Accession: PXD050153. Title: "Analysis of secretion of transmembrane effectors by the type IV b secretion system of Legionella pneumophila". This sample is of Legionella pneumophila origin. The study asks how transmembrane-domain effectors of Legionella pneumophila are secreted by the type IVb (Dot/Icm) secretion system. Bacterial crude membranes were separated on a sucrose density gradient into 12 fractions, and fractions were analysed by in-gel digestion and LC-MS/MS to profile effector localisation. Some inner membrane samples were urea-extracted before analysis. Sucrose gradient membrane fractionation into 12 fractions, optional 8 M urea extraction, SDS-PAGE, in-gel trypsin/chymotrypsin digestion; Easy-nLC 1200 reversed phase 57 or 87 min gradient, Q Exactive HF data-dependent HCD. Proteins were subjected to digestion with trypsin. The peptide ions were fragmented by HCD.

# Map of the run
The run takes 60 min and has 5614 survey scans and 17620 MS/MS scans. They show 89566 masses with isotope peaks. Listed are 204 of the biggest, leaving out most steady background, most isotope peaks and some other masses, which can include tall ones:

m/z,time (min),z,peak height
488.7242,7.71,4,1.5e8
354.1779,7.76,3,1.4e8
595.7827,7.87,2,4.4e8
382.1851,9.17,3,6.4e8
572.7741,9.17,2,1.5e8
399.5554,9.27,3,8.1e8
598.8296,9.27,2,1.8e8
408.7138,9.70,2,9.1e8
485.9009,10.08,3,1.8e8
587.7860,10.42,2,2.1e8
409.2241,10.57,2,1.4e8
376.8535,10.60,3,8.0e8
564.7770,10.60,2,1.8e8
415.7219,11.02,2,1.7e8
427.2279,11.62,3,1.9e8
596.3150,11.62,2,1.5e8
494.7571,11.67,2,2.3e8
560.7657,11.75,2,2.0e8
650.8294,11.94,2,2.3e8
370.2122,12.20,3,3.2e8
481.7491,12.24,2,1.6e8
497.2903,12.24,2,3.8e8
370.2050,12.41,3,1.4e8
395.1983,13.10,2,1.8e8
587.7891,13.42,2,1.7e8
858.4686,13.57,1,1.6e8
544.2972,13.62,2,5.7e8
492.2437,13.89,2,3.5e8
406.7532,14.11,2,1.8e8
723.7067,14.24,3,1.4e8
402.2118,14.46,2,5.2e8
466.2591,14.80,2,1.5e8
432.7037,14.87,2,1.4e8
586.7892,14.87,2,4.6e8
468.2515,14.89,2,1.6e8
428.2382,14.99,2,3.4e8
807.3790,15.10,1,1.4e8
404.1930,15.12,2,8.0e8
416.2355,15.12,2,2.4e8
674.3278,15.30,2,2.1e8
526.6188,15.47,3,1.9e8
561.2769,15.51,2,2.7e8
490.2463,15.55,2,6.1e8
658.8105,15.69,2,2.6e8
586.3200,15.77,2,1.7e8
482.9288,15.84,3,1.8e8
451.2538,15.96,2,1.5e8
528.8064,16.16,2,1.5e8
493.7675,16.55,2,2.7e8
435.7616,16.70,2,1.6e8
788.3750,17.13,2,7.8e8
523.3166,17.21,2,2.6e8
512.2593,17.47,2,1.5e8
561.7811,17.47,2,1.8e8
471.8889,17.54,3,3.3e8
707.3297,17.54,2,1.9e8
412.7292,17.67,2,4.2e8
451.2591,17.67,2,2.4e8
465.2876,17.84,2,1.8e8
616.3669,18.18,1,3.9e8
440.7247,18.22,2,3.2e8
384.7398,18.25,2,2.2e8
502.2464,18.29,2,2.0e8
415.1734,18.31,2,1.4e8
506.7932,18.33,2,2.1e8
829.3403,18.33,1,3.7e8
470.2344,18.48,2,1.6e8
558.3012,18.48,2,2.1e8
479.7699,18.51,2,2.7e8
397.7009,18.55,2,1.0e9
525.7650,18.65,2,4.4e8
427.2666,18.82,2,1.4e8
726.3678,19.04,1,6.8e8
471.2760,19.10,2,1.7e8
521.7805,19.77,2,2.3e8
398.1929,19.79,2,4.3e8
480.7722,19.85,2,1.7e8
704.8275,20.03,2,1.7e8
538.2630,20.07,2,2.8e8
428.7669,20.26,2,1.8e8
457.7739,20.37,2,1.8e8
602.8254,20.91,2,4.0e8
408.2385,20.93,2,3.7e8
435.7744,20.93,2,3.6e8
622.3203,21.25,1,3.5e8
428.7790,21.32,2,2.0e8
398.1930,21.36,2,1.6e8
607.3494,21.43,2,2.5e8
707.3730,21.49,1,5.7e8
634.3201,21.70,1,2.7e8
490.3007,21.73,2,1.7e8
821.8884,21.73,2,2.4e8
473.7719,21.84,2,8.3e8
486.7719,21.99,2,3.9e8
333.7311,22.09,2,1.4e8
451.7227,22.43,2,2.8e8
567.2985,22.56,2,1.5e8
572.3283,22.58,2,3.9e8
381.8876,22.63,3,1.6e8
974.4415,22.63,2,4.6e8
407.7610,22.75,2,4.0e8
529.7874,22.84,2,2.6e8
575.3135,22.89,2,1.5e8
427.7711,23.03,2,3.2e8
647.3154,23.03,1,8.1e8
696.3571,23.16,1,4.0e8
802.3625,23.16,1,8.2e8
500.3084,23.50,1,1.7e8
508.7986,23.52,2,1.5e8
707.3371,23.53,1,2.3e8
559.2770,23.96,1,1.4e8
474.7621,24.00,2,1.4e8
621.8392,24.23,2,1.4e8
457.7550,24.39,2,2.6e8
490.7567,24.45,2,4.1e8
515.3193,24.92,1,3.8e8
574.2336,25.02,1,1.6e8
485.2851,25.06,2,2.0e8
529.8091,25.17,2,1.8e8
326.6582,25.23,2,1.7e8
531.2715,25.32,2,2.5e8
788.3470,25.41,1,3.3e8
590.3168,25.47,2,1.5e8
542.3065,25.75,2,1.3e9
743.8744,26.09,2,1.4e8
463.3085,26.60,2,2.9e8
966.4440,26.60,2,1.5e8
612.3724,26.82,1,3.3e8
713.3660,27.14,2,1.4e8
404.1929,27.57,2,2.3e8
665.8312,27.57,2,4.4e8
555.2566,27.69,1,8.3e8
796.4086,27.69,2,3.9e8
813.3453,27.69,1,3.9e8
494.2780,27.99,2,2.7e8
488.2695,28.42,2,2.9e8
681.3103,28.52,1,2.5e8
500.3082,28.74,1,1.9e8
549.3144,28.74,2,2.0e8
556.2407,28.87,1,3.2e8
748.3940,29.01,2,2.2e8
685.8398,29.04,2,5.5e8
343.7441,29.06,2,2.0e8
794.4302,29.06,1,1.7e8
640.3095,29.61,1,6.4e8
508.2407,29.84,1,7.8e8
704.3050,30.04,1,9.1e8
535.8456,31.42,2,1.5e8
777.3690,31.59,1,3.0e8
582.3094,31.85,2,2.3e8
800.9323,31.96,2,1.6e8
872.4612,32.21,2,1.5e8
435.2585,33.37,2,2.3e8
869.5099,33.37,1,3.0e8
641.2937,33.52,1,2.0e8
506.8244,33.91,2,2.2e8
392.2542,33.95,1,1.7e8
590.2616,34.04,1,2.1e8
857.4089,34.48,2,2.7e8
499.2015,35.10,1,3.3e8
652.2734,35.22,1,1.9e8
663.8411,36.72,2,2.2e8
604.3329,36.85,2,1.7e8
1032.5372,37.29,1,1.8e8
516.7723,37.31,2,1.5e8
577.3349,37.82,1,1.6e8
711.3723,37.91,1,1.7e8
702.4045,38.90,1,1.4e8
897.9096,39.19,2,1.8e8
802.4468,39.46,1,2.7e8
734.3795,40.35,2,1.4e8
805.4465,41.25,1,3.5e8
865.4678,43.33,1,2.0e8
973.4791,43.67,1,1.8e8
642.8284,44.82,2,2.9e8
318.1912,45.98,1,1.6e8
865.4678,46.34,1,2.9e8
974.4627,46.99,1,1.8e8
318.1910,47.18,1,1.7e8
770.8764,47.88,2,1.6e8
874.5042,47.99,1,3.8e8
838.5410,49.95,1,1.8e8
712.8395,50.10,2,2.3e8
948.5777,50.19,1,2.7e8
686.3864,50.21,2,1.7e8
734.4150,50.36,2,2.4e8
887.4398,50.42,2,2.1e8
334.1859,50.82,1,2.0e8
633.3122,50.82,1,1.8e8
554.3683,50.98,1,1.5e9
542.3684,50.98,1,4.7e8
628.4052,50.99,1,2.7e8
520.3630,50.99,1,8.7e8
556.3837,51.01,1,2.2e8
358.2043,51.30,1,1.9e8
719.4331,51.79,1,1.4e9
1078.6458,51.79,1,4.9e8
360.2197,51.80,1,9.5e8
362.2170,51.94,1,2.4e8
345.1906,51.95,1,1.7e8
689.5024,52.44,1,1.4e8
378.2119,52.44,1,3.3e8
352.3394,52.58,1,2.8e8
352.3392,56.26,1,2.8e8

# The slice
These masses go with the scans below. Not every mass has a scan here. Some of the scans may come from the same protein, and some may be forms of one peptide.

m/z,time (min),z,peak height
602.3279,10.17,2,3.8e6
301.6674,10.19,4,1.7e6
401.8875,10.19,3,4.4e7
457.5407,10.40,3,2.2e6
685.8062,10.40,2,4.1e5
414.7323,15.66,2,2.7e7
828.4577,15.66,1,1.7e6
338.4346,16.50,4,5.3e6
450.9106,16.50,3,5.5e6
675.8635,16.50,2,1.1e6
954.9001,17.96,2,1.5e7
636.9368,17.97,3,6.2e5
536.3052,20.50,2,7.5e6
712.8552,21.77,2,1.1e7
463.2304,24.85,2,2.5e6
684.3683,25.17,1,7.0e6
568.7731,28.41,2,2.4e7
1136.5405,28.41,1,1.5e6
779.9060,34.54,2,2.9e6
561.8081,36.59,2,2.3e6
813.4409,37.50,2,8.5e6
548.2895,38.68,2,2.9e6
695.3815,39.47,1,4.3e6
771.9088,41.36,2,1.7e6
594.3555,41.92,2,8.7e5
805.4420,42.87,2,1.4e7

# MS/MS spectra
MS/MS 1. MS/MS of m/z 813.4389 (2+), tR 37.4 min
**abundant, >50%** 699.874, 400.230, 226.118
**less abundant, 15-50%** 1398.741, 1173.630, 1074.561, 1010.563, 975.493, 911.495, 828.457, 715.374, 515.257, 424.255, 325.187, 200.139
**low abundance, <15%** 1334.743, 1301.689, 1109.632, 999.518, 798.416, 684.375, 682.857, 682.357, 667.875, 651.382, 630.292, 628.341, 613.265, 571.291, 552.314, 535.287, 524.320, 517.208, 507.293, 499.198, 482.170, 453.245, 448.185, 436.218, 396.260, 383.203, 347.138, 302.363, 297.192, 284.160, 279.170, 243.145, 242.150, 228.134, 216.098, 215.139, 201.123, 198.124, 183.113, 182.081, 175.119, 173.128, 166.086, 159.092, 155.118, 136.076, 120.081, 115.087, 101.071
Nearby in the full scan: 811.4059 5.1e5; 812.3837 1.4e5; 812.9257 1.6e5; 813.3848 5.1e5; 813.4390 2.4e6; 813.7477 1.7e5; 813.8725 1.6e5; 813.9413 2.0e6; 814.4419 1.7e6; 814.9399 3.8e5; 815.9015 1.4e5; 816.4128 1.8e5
Assignment: NLPQVVM(+15.99)ISIDPQR
Assignment confidence: 99%
Annotated peaks: 400.230 -> y3; 699.874 -> y12++; 226.118 -> int(PQ); 200.139 -> a2; 325.187 -> b3; 1074.561 -> y9; 715.374 -> y6; 975.493 -> y8; 1173.630 -> y10; 828.457 -> y7; 424.255 -> int(PQVV); 1010.563 -> y9-CH4SO; 515.257 -> y4; 911.495 -> b8; 1398.741 -> y12; 228.134 -> b2; 1334.743 -> y12-CH4SO; 571.291 -> int(PQVVM(+15.99)); 1109.632 -> y10-CH4SO; 684.375 -> int(PQVVM(+15.99)I); 175.119 -> y1; 198.124 -> int(PQ-CO); 667.875 -> y12-CH4SO++; 183.113 -> int(IS-H2O); 201.123 -> int(IS); 628.341 -> y5; 552.314 -> b5; 297.192 -> a3; 651.382 -> b6; 1301.689 -> y11; 383.203 -> y3-NH3; 453.245 -> b4; 535.287 -> b5-NH3; 101.071 -> Q immonium; 798.416 -> b7; 173.128 -> int(IS-CO); 524.320 -> a5; 436.218 -> b4-NH3

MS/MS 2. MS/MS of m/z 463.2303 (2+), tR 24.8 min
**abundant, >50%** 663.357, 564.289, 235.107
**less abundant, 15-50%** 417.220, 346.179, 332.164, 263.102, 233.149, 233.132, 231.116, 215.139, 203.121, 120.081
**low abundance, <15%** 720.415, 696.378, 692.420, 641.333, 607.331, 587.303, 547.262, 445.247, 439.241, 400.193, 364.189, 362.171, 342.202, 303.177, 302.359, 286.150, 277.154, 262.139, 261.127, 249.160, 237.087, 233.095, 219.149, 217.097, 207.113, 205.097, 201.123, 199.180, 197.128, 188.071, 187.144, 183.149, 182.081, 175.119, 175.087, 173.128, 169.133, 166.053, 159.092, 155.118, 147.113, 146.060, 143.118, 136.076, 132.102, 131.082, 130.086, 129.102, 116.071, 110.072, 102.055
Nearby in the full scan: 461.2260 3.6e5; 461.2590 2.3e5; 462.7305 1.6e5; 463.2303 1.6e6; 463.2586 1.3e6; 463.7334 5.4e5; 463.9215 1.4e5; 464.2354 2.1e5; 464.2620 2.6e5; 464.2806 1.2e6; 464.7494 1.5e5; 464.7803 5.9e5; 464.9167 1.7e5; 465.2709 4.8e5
Assignment: DFVFNQR
Assignment confidence: 85%
Annotated peaks: 235.107 -> a2; 564.289 -> y4; 663.357 -> y5; 263.102 -> b2; 120.081 -> F immonium; 417.220 -> y3; 175.119 -> y1; 400.193 -> y3-NH3; 286.150 -> y2-NH3; 547.262 -> y4-NH3; 303.177 -> y2; 362.171 -> b3

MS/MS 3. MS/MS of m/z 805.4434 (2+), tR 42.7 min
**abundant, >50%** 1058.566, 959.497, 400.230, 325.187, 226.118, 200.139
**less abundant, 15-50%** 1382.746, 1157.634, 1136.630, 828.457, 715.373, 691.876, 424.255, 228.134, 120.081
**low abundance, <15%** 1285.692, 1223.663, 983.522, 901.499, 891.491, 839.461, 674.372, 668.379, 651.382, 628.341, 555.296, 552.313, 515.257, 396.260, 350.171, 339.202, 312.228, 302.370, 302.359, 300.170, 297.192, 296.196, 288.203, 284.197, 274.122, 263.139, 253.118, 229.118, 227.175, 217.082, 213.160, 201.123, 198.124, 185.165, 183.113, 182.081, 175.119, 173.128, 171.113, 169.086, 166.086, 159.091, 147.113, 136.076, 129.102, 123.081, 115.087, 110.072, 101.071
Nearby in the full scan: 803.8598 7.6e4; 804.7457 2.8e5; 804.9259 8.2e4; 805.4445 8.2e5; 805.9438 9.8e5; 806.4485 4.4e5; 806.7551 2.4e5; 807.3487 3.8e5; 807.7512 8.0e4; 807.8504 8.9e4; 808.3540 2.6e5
Compared with scan 1, the neutral mass is about 15.99 Da lighter. The peaks in common include that scan's b5, b6, y1, y3, y4, y5, y6 and y7. Shifted by that mass: that scan's y8 to 959.497, y9 to 1058.566, y10 to 1157.634, y11 to 1285.692, y12 to 1382.746.
Assignment: NLPQVVMISIDPQR
Assignment confidence: 99%
Annotated peaks: 400.230 -> y3; 226.118 -> int(PQ); 325.187 -> b3; 959.497 -> y8; 1058.566 -> y9; 200.139 -> a2; 715.373 -> y6; 1157.634 -> y10; 828.457 -> y7; 424.255 -> int(PQVV); 1382.746 -> y12; 228.134 -> b2; 691.876 -> y12++; 515.257 -> y4; 555.296 -> int(PQVVM); 183.113 -> int(IS-H2O); 201.123 -> int(IS); 668.379 -> int(PQVVMI); 628.341 -> y5; 552.313 -> b5; 198.124 -> int(PQ-CO); 175.119 -> y1; 173.128 -> int(IS-CO); 651.382 -> b6; 1285.692 -> y11; 297.192 -> a3; 229.118 -> int(ID); 339.202 -> int(LPQ); 101.071 -> Q immonium

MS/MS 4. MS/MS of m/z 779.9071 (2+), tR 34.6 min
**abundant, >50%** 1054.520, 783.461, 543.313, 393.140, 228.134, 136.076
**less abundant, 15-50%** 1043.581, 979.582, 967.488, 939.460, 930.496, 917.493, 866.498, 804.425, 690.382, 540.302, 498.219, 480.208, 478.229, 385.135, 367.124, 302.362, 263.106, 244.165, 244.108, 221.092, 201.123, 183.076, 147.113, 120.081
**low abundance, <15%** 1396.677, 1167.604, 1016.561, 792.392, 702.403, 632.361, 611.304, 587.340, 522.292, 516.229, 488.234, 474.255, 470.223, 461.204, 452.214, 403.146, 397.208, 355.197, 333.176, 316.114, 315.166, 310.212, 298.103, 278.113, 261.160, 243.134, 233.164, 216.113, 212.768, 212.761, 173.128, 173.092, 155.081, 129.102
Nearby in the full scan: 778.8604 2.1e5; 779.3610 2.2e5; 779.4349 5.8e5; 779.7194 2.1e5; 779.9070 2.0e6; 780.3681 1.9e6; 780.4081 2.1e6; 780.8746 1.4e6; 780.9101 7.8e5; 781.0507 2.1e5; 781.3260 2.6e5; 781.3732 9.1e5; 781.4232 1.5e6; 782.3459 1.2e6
Assignment: EADSLLM(+15.99)PVLTEPK
Assignment confidence: 99%
Annotated peaks: 783.461 -> y7; 244.165 -> y2; 930.496 -> y8; 979.582 -> y9-CH4SO; 1043.581 -> y9; 385.135 -> b4-H2O; 498.219 -> b5-H2O; 866.498 -> y8-CH4SO; 147.113 -> y1; 540.302 -> int(PVLTE); 183.076 -> b2-H2O; 129.102 -> y1-H2O; 474.255 -> y4; 298.103 -> b3-H2O; 355.197 -> y3-H2O; 587.340 -> y5; 611.304 -> b6-H2O; 516.229 -> b5; 173.092 -> a2; 522.292 -> y9++; 488.234 -> a5; 316.114 -> b3; 403.146 -> b4; 310.212 -> int(PVL)

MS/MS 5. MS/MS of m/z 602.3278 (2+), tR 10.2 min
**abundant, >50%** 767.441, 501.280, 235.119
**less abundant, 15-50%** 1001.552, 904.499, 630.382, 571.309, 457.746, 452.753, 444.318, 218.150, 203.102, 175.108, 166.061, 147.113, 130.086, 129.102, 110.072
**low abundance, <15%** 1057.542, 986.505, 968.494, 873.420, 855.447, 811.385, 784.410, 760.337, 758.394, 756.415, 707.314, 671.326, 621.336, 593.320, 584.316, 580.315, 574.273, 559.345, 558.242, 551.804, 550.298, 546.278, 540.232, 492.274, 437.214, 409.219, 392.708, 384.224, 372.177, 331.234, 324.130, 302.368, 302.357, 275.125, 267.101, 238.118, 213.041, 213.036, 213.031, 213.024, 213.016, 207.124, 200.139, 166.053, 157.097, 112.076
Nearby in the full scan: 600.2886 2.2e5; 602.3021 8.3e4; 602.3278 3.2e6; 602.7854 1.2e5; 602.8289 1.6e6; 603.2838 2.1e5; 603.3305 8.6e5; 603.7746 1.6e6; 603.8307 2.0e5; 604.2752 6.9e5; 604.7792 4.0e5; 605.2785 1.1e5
Assignment: TTPHHADLLAK
Assignment confidence: 99%
Annotated peaks: 501.280 -> y9++; 767.441 -> y7; 235.119 -> int(PH); 218.150 -> y2; 147.113 -> y1; 130.086 -> y1-NH3; 1001.552 -> y9; 129.102 -> y1-H2O; 452.753 -> y8++; 175.108 -> a2; 630.382 -> y6; 444.318 -> y4; 110.072 -> H immonium; 203.102 -> b2; 904.499 -> y8; 437.214 -> b4; 207.124 -> int(PH-CO); 873.420 -> b8; 558.242 -> int(PHHAD); 671.326 -> int(PHHADL); 492.274 -> y9-H2O++; 760.337 -> b7; 559.345 -> y5; 986.505 -> b9; 331.234 -> y3; 372.177 -> int(PHH); 200.139 -> y2-H2O; 1057.542 -> b10; 574.273 -> b5; 384.224 -> y7++; 409.219 -> a4; 593.320 -> parent-H2O++; 324.130 -> int(HAD); 546.278 -> a5; 275.125 -> int(HH); 968.494 -> b9-H2O; 551.804 -> y10++

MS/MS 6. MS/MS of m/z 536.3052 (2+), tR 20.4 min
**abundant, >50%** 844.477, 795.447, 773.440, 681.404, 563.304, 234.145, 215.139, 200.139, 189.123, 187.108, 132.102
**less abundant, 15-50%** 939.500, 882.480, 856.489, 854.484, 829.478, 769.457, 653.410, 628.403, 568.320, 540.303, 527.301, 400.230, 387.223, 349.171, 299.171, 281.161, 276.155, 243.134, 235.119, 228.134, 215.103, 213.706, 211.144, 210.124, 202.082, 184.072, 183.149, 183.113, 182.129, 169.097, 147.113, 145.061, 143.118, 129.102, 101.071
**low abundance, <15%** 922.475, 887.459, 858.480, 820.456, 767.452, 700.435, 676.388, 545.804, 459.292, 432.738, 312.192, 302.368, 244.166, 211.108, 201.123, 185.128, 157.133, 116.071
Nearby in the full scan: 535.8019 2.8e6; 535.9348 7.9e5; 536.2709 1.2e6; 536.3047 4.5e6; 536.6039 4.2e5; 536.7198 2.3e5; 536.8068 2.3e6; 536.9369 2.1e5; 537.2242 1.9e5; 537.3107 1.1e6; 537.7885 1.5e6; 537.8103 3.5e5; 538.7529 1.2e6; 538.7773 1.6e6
Assignment: QVAPITIDSK
Assignment confidence: 99%
Annotated peaks: 773.440 -> y7; 234.145 -> y2; 563.304 -> y5; 844.477 -> y8; 200.139 -> a2; 228.134 -> b2; 281.161 -> b3-H2O; 387.223 -> y7++; 527.301 -> parent-H2O++; 129.102 -> y1-H2O; 210.124 -> b2-H2O; 147.113 -> y1; 540.303 -> int(PITID); 349.171 -> y3; 101.071 -> a1; 299.171 -> b3; 820.456 -> b8-H2O; 676.388 -> y6; 312.192 -> int(PIT); 211.108 -> b2-NH3

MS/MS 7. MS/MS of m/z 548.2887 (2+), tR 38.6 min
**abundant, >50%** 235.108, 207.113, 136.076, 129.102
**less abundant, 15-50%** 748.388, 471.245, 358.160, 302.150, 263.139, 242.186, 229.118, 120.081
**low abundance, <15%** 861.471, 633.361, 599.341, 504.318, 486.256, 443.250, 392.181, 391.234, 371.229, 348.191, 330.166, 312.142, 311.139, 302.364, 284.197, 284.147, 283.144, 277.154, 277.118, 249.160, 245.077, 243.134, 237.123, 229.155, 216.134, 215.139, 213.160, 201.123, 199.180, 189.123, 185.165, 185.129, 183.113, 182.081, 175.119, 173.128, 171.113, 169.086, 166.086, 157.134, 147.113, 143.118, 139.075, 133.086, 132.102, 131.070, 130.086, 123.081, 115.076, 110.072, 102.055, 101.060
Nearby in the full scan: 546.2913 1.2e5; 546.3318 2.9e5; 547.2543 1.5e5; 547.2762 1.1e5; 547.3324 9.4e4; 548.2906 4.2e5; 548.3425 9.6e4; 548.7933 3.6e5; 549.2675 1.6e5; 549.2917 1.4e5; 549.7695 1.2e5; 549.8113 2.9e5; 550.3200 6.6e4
Assignment: AYLDELKPF
Assignment confidence: 99%
Annotated peaks: 207.113 -> a2; 136.076 -> Y immonium; 235.108 -> b2; 263.139 -> y2; 358.160 -> int(LDE); 120.081 -> F immonium; 242.186 -> int(LK); 229.118 -> int(LD); 748.388 -> y6; 471.245 -> int(LDEL); 245.077 -> int(DE); 391.234 -> y3; 861.471 -> y7; 166.086 -> y1; 201.123 -> int(LD-CO); 249.160 -> int(YL-CO); 633.361 -> y5; 504.318 -> y4; 215.139 -> int(EL-CO); 243.134 -> int(EL); 277.154 -> int(YL); 486.256 -> int(DELK); 102.055 -> E immonium; 371.229 -> int(ELK); 392.181 -> int(YLD); 348.191 -> b3

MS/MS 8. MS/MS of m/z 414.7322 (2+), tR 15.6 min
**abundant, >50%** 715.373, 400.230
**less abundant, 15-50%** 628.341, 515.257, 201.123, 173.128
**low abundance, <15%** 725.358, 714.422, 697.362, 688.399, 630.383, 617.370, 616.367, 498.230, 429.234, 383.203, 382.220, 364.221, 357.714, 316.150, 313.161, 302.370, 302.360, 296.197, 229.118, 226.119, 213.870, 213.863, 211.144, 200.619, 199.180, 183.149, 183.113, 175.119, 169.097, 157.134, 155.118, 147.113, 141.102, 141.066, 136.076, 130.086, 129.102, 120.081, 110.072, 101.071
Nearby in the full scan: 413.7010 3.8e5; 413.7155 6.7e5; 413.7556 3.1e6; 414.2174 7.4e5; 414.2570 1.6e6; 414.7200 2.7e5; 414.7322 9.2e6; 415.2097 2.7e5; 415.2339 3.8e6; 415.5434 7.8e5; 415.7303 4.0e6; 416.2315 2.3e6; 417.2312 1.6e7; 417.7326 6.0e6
Relative to scan 3, the neutral mass is about 781.42 Da lighter. Shared peaks include scan 3's y1, y3, y4, y5 and y6.
Assignment: ISIDPQR
Assignment confidence: 99%
Annotated peaks: 400.230 -> y3; 715.373 -> y6; 173.128 -> a2; 628.341 -> y5; 201.123 -> b2; 515.257 -> y4; 175.119 -> y1; 383.203 -> y3-NH3; 229.118 -> int(ID); 183.113 -> b2-H2O; 296.197 -> b3-H2O; 382.220 -> y3-H2O; 498.230 -> y4-NH3; 697.362 -> y6-H2O; 316.150 -> int(SID); 226.119 -> int(PQ); 429.234 -> b4; 101.071 -> Q immonium

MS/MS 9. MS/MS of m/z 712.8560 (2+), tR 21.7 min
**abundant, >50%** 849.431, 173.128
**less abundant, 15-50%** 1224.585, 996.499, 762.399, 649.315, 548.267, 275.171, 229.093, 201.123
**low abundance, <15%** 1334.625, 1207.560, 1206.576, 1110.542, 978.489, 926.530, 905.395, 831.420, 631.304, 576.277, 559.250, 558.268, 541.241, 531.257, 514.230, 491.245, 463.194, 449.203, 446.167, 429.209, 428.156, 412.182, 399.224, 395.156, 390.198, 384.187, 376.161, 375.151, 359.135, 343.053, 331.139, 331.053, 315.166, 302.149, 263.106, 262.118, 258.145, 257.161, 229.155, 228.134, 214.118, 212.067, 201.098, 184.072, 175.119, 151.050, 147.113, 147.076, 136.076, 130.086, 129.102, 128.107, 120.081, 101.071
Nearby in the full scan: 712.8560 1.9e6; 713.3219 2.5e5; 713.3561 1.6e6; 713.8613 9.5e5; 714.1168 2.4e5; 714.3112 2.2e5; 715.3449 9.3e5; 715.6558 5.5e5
Assignment: TVNNFSLTGTDQK
Assignment confidence: 99%
Annotated peaks: 173.128 -> a2; 849.431 -> y8; 649.315 -> y6; 201.123 -> b2; 1224.585 -> y11; 996.499 -> y9; 548.267 -> y5; 229.093 -> int(NN); 762.399 -> y7; 275.171 -> y2; 1110.542 -> y10; 258.145 -> y2-NH3; 376.161 -> int(NNF); 1207.560 -> y11-NH3; 129.102 -> y1-H2O; 315.166 -> b3; 120.081 -> F immonium; 390.198 -> y3; 576.277 -> b5; 147.113 -> y1; 257.161 -> y2-H2O; 491.245 -> y4; 429.209 -> b4; 831.420 -> y8-H2O; 412.182 -> b4-NH3; 201.098 -> int(NN-CO); 101.071 -> Q immonium; 559.250 -> b5-NH3; 631.304 -> y6-H2O; 558.268 -> b5-H2O; 130.086 -> y1-NH3; 262.118 -> int(NF); 375.151 -> int(TGTD); 214.118 -> int(VN); 978.489 -> y9-H2O; 1206.576 -> y11-H2O; 463.194 -> int(NNFS)

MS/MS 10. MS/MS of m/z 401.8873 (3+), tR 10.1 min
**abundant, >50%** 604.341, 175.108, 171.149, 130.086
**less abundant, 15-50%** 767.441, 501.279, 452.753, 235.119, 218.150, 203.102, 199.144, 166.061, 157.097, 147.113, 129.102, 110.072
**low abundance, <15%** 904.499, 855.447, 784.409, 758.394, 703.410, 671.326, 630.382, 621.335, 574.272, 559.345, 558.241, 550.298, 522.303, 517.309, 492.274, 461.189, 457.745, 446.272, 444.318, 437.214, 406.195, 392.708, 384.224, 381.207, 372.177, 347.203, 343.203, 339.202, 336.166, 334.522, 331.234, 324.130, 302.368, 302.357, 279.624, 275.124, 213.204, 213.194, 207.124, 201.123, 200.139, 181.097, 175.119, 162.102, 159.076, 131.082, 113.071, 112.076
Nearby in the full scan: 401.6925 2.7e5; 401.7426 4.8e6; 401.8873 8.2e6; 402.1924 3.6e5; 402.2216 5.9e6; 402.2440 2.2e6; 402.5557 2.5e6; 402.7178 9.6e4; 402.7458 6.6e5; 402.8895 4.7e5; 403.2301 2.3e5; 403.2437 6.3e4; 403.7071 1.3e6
The same neutral mass as scan 5, at another charge and at about the same time. Recurring here: scan 5's y4, y5, y6, y7, y7++, y8, y8++ and y9++.
Assignment: TTPHHADLLAK
Assignment confidence: 99%
Annotated peaks: 130.086 -> y1-NH3; 175.108 -> a2; 235.119 -> int(PH); 767.441 -> y7; 203.102 -> b2; 452.753 -> y8++; 147.113 -> y1; 129.102 -> y1-H2O; 110.072 -> H immonium; 218.150 -> y2; 501.279 -> y9++; 630.382 -> y6; 207.124 -> int(PH-CO); 384.224 -> y7++; 444.318 -> y4; 671.326 -> int(PHHADL); 437.214 -> b4; 559.345 -> y5; 372.177 -> int(PHH); 334.522 -> y9+++; 331.234 -> y3; 558.241 -> int(PHHAD); 904.499 -> y8; 275.124 -> int(HH); 200.139 -> y2-H2O; 324.130 -> int(HAD); 336.166 -> int(TPH); 492.274 -> y9-H2O++; 574.272 -> b5; 461.189 -> int(HHAD); 201.123 -> y2-NH3

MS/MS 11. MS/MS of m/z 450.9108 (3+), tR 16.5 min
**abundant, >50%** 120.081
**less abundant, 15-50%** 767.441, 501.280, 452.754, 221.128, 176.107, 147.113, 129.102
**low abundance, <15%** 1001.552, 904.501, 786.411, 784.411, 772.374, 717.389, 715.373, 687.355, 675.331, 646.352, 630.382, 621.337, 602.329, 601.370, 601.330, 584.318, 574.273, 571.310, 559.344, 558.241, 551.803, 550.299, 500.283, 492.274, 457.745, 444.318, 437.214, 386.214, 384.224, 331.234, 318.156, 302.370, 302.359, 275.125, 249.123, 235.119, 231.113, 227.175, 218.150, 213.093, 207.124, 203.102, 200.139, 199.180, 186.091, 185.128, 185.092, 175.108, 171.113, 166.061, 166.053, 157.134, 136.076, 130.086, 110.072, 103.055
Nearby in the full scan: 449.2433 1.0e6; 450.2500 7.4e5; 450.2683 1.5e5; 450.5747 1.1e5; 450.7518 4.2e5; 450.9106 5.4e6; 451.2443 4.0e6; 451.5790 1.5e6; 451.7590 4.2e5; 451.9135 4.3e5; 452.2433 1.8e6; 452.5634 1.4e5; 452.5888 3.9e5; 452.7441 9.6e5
Compared with scan 5, this peptide measures about 147.07 Da heavier. The peaks in common include that scan's y6, y7, y7++, y8, y8++, y9, y9++ and y10++.
Assignment: FTTPHHADLLAK
Assignment confidence: 99%
Annotated peaks: 120.081 -> F immonium; 129.102 -> y1-H2O; 767.441 -> y7; 221.128 -> a2; 147.113 -> y1; 501.280 -> y9++; 452.754 -> y8++; 157.134 -> int(LA-CO); 235.119 -> int(PH); 218.150 -> y2; 130.086 -> y1-NH3; 110.072 -> H immonium; 630.382 -> y6; 185.128 -> int(LA); 231.113 -> b2-H2O; 444.318 -> y4; 200.139 -> y2-H2O; 384.224 -> y7++; 249.123 -> b2; 904.501 -> y8; 602.329 -> y11++; 1001.552 -> y9; 199.180 -> int(LL-CO); 437.214 -> int(TTPH); 559.344 -> y5; 175.108 -> int(TT-CO); 275.125 -> int(HH); 551.803 -> y10++; 185.092 -> int(TT-H2O); 203.102 -> int(TT); 558.241 -> int(PHHAD); 207.124 -> int(PH-CO); 227.175 -> int(LL); 331.234 -> y3; 492.274 -> y9-H2O++

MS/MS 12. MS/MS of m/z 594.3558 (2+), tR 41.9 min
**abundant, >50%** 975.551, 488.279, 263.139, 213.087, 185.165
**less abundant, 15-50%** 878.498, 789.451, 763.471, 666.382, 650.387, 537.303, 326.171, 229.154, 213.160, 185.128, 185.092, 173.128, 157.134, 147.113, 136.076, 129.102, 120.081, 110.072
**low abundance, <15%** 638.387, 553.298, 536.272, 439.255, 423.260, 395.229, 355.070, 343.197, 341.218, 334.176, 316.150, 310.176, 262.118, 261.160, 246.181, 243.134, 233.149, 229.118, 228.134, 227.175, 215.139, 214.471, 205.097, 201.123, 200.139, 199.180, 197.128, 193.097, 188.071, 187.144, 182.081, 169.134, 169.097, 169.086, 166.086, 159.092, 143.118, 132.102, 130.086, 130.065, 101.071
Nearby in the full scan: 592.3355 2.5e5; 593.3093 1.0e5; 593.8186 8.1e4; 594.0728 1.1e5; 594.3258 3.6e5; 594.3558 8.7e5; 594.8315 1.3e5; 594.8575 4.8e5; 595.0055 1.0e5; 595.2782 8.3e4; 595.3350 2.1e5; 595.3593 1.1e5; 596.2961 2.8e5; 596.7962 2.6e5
Assignment: VLPDIINLYK
Assignment confidence: 99%
Annotated peaks: 185.165 -> a2; 488.279 -> y8++; 975.551 -> y8; 213.087 -> int(PD); 878.498 -> y7; 763.471 -> y6; 213.160 -> b2; 136.076 -> Y immonium; 650.387 -> y5; 147.113 -> y1; 326.171 -> int(LPD); 129.102 -> y1-H2O; 537.303 -> y4; 666.382 -> int(PDIINL); 185.092 -> int(PD-CO); 201.123 -> int(DI-CO); 310.176 -> y2; 553.298 -> int(PDIIN); 228.134 -> int(IN); 200.139 -> int(IN-CO); 130.086 -> y1-NH3; 199.180 -> int(II-CO); 341.218 -> int(IIN); 439.255 -> int(LPDI); 229.118 -> int(DI); 423.260 -> y3; 227.175 -> int(II)

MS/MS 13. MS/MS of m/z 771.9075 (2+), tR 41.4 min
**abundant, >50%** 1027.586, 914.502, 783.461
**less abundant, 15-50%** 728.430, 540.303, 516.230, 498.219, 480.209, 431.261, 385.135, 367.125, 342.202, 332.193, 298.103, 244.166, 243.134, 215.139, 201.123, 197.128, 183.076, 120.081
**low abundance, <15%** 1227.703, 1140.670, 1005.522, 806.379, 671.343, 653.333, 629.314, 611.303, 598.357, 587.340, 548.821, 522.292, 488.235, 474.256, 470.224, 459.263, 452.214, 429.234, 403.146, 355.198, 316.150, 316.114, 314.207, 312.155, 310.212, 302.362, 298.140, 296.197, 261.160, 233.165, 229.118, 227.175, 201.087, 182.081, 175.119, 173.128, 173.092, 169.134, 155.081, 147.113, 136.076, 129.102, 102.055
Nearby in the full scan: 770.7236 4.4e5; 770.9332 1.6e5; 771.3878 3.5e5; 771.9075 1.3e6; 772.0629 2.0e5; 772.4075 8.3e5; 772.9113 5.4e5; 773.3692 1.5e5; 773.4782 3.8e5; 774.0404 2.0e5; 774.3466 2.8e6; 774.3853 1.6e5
Compared with scan 4, the neutral mass is about 16.00 Da lighter. Shared peaks include that scan's b3, b4, b5, y1, y2, y4, y5 and y7. Shifted by that mass: that scan's y8 to 914.502, y9 to 1027.586.
Assignment: EADSLLMPVLTEPK
Assignment confidence: 99%
Annotated peaks: 783.461 -> y7; 914.502 -> y8; 1027.586 -> y9; 385.135 -> b4-H2O; 498.219 -> b5-H2O; 201.123 -> int(SL); 244.166 -> y2; 540.303 -> int(PVLTE); 298.103 -> b3-H2O; 183.076 -> b2-H2O; 197.128 -> int(PV); 516.230 -> b5; 215.139 -> int(LT); 474.256 -> y4; 316.114 -> b3; 173.092 -> a2; 587.340 -> y5; 310.212 -> int(PVL); 355.198 -> y3-H2O; 611.303 -> b6-H2O; 129.102 -> y1-H2O; 102.055 -> a1; 169.134 -> int(PV-CO); 173.128 -> int(SL-CO); 201.087 -> b2; 298.140 -> int(DSL-H2O); 488.235 -> a5; 403.146 -> b4; 1140.670 -> y10; 629.314 -> b6; 147.113 -> y1; 296.197 -> int(SLL-H2O); 429.234 -> int(DSLL); 227.175 -> int(LL); 1227.703 -> y11; 316.150 -> int(DSL); 314.207 -> int(SLL)

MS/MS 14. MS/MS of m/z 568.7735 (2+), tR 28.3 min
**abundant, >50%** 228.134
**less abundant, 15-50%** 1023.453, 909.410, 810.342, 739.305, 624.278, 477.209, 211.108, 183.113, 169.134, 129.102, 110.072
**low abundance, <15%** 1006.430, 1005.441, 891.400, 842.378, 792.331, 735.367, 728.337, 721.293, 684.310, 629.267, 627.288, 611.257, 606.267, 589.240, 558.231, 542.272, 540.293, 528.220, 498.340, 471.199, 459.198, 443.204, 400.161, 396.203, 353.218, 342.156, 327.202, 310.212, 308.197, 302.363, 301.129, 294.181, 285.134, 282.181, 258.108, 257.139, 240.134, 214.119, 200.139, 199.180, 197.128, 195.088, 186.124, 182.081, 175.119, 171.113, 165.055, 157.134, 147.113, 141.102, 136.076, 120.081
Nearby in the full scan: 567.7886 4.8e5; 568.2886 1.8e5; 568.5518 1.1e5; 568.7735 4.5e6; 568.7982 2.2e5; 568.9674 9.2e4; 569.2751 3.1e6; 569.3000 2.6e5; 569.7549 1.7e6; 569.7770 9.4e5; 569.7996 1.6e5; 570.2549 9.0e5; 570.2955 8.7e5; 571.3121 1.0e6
Assignment: INVADFHGTY
Assignment confidence: 99%
Annotated peaks: 228.134 -> b2; 810.342 -> y7; 909.410 -> y8; 477.209 -> y4; 624.278 -> y5; 739.305 -> y6; 110.072 -> H immonium; 211.108 -> b2-NH3; 1023.453 -> y9; 186.124 -> int(NV-CO); 200.139 -> a2; 327.202 -> b3; 471.199 -> int(ADFH); 285.134 -> int(FH); 182.081 -> y1; 443.204 -> int(FHGT); 459.198 -> y4-H2O; 792.331 -> y7-H2O; 195.088 -> int(HG); 400.161 -> int(DFH); 891.400 -> y8-H2O; 136.076 -> Y immonium; 214.119 -> int(NV); 120.081 -> F immonium; 1006.430 -> y9-NH3; 606.267 -> y5-H2O; 721.293 -> y6-H2O; 1005.441 -> y9-H2O; 342.156 -> int(FHG); 171.113 -> int(VA); 257.139 -> int(FH-CO)

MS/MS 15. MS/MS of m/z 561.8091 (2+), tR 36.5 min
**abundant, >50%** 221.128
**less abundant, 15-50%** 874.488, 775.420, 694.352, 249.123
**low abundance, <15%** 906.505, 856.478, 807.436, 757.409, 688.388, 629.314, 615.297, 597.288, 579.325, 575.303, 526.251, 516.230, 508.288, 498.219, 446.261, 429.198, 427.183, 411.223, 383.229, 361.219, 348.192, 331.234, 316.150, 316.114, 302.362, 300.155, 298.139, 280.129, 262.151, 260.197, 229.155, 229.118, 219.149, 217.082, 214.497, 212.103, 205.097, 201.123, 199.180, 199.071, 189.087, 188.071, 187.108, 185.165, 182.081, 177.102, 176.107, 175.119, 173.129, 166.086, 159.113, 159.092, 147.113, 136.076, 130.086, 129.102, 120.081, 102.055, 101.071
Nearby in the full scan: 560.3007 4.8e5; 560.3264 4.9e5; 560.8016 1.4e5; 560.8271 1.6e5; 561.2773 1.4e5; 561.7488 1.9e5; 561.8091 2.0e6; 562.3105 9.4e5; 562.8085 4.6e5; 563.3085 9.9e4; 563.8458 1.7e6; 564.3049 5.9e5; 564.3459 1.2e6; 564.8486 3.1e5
Assignment: TFVSLEDALK
Assignment confidence: 90%
Annotated peaks: 221.128 -> a2; 874.488 -> y8; 249.123 -> b2; 775.420 -> y7; 120.081 -> F immonium; 688.388 -> y6; 575.303 -> y5; 446.261 -> y4; 331.234 -> y3; 147.113 -> y1; 260.197 -> y2; 187.108 -> int(VS); 201.123 -> int(SL); 348.192 -> b3; 129.102 -> y1-H2O; 159.113 -> int(VS-CO); 429.198 -> int(LEDA); 856.478 -> y8-H2O; 130.086 -> y1-NH3; 316.114 -> int(EDA); 102.055 -> E immonium; 173.129 -> int(SL-CO); 300.155 -> int(DAL); 757.409 -> y7-H2O

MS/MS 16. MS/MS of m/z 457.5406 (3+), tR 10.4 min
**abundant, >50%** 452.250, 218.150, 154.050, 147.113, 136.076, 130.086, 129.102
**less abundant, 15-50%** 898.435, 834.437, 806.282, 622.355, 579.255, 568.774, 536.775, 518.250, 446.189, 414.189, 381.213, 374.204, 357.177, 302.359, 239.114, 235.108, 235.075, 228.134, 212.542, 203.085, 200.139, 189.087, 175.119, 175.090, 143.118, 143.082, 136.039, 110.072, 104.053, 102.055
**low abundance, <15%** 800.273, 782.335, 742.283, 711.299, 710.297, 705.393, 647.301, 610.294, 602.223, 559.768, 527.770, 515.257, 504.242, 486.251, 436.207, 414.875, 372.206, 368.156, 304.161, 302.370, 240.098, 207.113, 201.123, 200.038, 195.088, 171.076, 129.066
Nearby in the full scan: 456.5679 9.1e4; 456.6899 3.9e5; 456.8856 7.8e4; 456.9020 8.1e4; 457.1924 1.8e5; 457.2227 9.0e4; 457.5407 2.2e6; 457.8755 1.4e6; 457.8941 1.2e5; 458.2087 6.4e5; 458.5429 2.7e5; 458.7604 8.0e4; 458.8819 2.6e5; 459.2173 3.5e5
Assignment: SM(+15.99)THEM(+15.99)GIAYAK
Assignment confidence: 99%
Annotated peaks: 129.102 -> y1-H2O; 136.076 -> Y immonium; 452.250 -> y4; 147.113 -> y1; 218.150 -> y2; 130.086 -> y1-NH3; 622.355 -> y6; 239.114 -> int(TH); 381.213 -> y3; 568.774 -> y10++; 110.072 -> H immonium; 104.053 -> M immonium; 518.250 -> y9++; 102.055 -> E immonium; 235.075 -> b2; 200.139 -> y2-H2O; 235.108 -> int(AY); 806.282 -> b7; 536.775 -> y10-CH4SO++; 834.437 -> y8-CH4SO; 898.435 -> y8; 207.113 -> int(AY-CO); 486.251 -> y9-CH4SO++; 705.393 -> y7-CH4SO; 436.207 -> parent-CH4SO+++; 201.123 -> y2-NH3; 171.076 -> b2-CH4SO; 559.768 -> y10-H2O++; 742.283 -> b7-CH4SO; 368.156 -> int(THE); 602.223 -> b5

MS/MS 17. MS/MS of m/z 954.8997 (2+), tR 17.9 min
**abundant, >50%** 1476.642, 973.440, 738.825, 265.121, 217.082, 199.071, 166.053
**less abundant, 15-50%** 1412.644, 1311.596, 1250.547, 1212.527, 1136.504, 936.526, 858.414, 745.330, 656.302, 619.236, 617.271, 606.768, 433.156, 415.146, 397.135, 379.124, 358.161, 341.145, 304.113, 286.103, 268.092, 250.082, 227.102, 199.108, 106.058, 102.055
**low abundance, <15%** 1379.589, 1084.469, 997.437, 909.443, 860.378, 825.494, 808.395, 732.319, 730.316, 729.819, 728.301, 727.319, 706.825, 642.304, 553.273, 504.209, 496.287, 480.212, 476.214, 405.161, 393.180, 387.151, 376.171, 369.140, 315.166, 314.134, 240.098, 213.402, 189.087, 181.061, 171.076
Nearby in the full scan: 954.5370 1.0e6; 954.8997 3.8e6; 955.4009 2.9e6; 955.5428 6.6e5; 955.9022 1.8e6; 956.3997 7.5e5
Assignment: ESSEPENYDIQHSGAVM(+15.99)
Assignment confidence: 99%
Annotated peaks: 166.053 -> y1; 738.825 -> y13++; 199.071 -> b2-H2O; 1476.642 -> y13; 265.121 -> y2; 973.440 -> y9; 217.082 -> b2; 227.102 -> int(EP); 341.145 -> int(PEN); 617.271 -> y6; 102.055 -> a1; 286.103 -> b3-H2O; 1250.547 -> y11; 1136.504 -> y10; 858.414 -> y8; 415.146 -> b4-H2O; 619.236 -> int(PENYD); 745.330 -> y7; 1412.644 -> y13-CH4SO; 199.108 -> int(EP-CO); 304.113 -> b3; 433.156 -> b4; 706.825 -> y13-CH4SO++; 480.212 -> y5; 727.319 -> y7-H2O; 730.316 -> y13-NH3++; 728.301 -> y7-NH3; 189.087 -> a2; 729.819 -> y13-H2O++; 504.209 -> int(PENY); 1379.589 -> y12; 909.443 -> y9-CH4SO; 405.161 -> a4; 393.180 -> y4; 553.273 -> y6-CH4SO; 315.166 -> int(SGAV); 732.319 -> int(PENYDI); 314.134 -> int(SEP)

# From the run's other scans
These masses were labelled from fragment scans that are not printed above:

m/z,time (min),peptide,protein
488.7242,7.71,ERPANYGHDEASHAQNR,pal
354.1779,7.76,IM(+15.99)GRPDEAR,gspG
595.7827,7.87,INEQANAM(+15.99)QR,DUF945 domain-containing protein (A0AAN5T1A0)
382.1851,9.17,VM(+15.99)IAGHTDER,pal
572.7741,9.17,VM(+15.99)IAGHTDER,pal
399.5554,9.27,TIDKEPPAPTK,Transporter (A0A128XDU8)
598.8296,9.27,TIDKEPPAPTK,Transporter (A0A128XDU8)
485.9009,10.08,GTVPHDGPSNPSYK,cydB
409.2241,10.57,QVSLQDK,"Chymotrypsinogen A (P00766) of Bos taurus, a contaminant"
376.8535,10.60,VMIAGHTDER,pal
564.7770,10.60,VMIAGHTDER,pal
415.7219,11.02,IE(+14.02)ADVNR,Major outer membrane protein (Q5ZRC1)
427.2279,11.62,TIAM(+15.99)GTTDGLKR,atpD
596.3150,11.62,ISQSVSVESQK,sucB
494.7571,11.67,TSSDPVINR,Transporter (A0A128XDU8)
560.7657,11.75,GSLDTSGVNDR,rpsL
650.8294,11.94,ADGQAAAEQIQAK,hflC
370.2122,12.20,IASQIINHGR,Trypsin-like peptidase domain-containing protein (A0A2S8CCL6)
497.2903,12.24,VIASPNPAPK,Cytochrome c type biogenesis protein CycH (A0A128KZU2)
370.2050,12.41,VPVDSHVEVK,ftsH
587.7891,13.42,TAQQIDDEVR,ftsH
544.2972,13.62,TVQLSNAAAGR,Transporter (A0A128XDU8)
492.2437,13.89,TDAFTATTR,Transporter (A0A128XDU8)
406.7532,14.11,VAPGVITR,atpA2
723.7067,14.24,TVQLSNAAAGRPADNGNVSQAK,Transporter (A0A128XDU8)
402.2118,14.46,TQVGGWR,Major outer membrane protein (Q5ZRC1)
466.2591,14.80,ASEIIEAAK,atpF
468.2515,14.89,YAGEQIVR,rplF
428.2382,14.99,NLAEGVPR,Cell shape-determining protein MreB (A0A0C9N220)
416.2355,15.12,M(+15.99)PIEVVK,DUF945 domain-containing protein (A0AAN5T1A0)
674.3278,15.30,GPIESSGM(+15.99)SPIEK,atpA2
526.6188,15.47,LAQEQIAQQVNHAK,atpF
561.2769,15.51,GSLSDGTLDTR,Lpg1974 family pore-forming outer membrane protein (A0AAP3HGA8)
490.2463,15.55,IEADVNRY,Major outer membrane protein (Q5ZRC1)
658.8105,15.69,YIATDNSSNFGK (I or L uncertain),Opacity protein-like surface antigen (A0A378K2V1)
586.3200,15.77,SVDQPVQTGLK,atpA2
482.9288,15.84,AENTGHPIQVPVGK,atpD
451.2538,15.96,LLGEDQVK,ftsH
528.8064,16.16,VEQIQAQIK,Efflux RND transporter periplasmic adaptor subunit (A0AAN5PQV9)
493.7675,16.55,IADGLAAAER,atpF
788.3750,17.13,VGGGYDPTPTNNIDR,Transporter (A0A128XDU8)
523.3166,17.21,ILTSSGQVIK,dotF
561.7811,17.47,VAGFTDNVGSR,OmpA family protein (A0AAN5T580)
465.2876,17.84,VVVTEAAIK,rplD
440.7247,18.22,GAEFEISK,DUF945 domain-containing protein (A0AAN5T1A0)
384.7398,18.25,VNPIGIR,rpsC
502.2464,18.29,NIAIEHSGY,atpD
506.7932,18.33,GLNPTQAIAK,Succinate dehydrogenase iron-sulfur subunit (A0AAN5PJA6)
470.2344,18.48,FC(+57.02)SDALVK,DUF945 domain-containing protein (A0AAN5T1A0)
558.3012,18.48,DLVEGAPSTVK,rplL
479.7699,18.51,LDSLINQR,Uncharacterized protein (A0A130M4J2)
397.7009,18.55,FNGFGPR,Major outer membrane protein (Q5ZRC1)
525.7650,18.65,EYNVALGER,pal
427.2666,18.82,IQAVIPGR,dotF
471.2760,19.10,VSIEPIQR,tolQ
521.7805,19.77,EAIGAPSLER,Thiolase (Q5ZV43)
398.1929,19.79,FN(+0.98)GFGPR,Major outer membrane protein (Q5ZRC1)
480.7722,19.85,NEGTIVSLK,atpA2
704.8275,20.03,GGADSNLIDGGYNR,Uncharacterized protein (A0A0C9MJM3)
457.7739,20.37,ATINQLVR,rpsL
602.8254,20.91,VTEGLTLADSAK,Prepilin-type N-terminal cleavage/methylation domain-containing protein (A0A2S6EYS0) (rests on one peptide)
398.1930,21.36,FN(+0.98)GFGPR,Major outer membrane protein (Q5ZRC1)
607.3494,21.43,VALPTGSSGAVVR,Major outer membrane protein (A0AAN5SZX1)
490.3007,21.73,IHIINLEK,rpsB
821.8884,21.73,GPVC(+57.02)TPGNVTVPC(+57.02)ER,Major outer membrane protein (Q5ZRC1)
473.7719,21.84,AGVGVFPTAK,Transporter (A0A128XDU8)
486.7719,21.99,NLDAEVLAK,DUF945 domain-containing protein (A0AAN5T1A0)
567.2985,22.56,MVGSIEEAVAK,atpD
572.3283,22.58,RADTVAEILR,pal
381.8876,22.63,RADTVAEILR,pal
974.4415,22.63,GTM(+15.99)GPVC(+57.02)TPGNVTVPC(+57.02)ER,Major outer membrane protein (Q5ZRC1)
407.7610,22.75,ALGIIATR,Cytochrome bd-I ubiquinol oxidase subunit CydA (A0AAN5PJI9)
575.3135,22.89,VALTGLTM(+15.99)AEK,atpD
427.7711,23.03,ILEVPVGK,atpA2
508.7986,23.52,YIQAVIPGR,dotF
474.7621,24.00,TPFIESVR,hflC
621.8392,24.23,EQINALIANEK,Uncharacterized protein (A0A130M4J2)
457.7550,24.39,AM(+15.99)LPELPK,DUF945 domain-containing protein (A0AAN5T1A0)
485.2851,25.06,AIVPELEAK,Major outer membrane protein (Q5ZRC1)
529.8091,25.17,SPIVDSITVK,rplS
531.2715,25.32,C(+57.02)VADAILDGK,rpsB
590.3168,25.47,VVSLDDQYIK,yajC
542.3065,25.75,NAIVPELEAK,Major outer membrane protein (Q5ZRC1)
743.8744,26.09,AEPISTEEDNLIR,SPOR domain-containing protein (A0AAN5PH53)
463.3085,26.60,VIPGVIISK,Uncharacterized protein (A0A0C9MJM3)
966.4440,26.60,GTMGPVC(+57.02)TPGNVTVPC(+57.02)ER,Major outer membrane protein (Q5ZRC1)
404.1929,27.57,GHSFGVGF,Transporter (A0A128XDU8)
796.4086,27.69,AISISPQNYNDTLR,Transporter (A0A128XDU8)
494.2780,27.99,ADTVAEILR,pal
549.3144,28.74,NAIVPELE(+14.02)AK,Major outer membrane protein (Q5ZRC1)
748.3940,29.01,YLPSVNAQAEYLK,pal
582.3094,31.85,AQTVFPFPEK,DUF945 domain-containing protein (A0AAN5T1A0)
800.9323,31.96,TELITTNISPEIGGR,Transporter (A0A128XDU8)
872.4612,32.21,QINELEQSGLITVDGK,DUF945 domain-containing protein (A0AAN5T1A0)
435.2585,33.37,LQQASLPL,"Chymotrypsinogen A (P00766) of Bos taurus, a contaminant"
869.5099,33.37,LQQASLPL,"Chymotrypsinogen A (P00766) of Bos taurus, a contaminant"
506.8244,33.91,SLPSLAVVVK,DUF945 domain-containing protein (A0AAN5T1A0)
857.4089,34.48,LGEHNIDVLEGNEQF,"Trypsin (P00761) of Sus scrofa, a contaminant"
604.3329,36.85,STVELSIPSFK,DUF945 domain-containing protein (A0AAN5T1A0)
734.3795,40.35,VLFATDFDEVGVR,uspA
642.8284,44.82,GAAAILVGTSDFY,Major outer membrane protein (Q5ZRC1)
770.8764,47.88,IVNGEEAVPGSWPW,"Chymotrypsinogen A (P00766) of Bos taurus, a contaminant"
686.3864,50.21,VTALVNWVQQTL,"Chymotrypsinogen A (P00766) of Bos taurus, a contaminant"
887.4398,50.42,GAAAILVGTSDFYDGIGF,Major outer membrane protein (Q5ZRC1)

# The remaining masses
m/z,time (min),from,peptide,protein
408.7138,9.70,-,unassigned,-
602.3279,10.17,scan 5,TTPHHADLLAK,SCO family protein (A0A129L5N8)
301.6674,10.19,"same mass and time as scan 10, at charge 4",TTPHHADLLAK,SCO family protein (A0A129L5N8)
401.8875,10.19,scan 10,TTPHHADLLAK,SCO family protein (A0A129L5N8)
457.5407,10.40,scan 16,SM(+15.99)THEM(+15.99)GIAYAK,SCO family protein (A0A129L5N8)
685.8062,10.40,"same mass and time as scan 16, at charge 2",SM(+15.99)THEM(+15.99)GIAYAK,SCO family protein (A0A129L5N8)
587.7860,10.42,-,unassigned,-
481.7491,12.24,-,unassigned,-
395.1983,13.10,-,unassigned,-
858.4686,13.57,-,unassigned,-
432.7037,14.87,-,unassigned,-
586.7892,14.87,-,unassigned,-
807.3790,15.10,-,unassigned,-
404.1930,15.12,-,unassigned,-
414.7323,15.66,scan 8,ISIDPQR,SCO family protein (A0A129L5N8)
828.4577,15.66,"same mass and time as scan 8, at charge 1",ISIDPQR,SCO family protein (A0A129L5N8)
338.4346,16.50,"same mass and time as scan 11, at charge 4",FTTPHHADLLAK,SCO family protein (A0A129L5N8)
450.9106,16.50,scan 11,FTTPHHADLLAK,SCO family protein (A0A129L5N8)
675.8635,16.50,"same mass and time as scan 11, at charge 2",FTTPHHADLLAK,SCO family protein (A0A129L5N8)
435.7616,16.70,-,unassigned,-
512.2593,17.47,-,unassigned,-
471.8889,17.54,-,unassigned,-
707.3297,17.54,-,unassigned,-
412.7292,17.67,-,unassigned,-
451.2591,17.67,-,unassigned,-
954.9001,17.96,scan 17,ESSEPENYDIQHSGAVM(+15.99),SCO family protein (A0A129L5N8)
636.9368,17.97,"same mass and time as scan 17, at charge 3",ESSEPENYDIQHSGAVM(+15.99),SCO family protein (A0A129L5N8)
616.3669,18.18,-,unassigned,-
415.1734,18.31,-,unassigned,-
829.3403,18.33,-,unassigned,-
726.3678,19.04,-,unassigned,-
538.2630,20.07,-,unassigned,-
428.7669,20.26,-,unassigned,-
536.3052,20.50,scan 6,QVAPITIDSK,Polysaccharide deacetylase family protein (A0AAN5Q3F6)
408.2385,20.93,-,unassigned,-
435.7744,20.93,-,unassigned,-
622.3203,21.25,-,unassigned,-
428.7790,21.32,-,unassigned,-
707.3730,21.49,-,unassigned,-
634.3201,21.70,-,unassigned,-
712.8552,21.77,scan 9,TVNNFSLTGTDQK,SCO family protein (A0A129L5N8)
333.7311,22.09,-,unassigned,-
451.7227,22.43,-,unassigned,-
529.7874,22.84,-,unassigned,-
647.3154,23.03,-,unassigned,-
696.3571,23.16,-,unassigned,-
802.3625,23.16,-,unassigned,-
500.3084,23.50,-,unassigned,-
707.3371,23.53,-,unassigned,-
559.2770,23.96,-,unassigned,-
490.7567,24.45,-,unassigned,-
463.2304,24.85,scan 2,DFVFNQR,Polysaccharide deacetylase family protein (A0AAN5Q3F6)
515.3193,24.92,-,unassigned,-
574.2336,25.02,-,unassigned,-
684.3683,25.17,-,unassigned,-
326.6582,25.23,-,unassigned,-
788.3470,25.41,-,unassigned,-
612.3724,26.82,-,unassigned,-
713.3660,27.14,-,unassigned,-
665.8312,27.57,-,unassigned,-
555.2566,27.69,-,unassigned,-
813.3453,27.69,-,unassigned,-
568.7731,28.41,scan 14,INVADFHGTY,SCO family protein (A0A129L5N8)
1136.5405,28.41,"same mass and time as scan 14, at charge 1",INVADFHGTY,SCO family protein (A0A129L5N8)
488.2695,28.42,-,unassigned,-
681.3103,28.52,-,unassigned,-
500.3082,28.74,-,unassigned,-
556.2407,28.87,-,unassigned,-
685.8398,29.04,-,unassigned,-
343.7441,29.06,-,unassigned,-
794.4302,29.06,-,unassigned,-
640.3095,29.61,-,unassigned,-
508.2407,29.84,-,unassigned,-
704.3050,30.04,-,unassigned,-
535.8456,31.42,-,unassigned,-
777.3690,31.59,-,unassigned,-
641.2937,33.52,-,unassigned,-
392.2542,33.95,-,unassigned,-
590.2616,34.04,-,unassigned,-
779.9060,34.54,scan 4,EADSLLM(+15.99)PVLTEPK,Polysaccharide deacetylase family protein (A0AAN5Q3F6)
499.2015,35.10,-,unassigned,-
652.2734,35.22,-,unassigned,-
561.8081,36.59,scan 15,TFVSLEDALK,Polysaccharide deacetylase family protein (A0AAN5Q3F6)
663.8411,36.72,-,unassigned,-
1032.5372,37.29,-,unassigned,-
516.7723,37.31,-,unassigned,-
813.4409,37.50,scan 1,NLPQVVM(+15.99)ISIDPQR,SCO family protein (A0A129L5N8)
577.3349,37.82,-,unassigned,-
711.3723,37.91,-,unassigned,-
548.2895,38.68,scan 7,AYLDELKPF,Polysaccharide deacetylase family protein (A0AAN5Q3F6)
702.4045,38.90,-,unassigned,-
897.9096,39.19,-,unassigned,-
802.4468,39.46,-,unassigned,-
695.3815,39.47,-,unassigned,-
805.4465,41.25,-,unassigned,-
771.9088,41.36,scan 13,EADSLLMPVLTEPK,Polysaccharide deacetylase family protein (A0AAN5Q3F6)
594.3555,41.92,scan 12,VLPDIINLYK,Polysaccharide deacetylase family protein (A0AAN5Q3F6)
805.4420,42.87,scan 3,NLPQVVMISIDPQR,SCO family protein (A0A129L5N8)
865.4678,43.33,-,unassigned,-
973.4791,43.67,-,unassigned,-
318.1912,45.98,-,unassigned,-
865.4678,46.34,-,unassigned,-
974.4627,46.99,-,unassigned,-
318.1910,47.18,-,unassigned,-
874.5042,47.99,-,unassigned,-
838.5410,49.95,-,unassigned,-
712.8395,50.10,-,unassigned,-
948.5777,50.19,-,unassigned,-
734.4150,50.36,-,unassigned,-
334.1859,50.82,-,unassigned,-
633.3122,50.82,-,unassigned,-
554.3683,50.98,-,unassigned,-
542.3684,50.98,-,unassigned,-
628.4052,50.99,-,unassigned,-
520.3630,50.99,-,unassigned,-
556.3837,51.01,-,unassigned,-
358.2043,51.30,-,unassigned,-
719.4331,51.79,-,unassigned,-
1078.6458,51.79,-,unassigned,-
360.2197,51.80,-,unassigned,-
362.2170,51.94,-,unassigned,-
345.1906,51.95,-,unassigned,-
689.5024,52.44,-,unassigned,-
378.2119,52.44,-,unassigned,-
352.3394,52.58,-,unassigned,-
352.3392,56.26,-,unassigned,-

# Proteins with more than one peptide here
- Scans 1, 3, 5, 8, 9, 10, 11, 14, 16 and 17: 8 peptides of SCO family protein (JBK99_08200, A0A129L5N8). These scans cover residues 36-45, 51-63, 109-122, 151-162, 167-183 and 195-206 of its 213 residues.
- Scans 2, 4, 6, 7, 12, 13 and 15: 6 peptides of Polysaccharide deacetylase family protein (JBK99_15170, A0AAN5Q3F6). These scans cover residues 129-142, 170-186, 197-205, 244-253 and 258-267 of its 301 residues.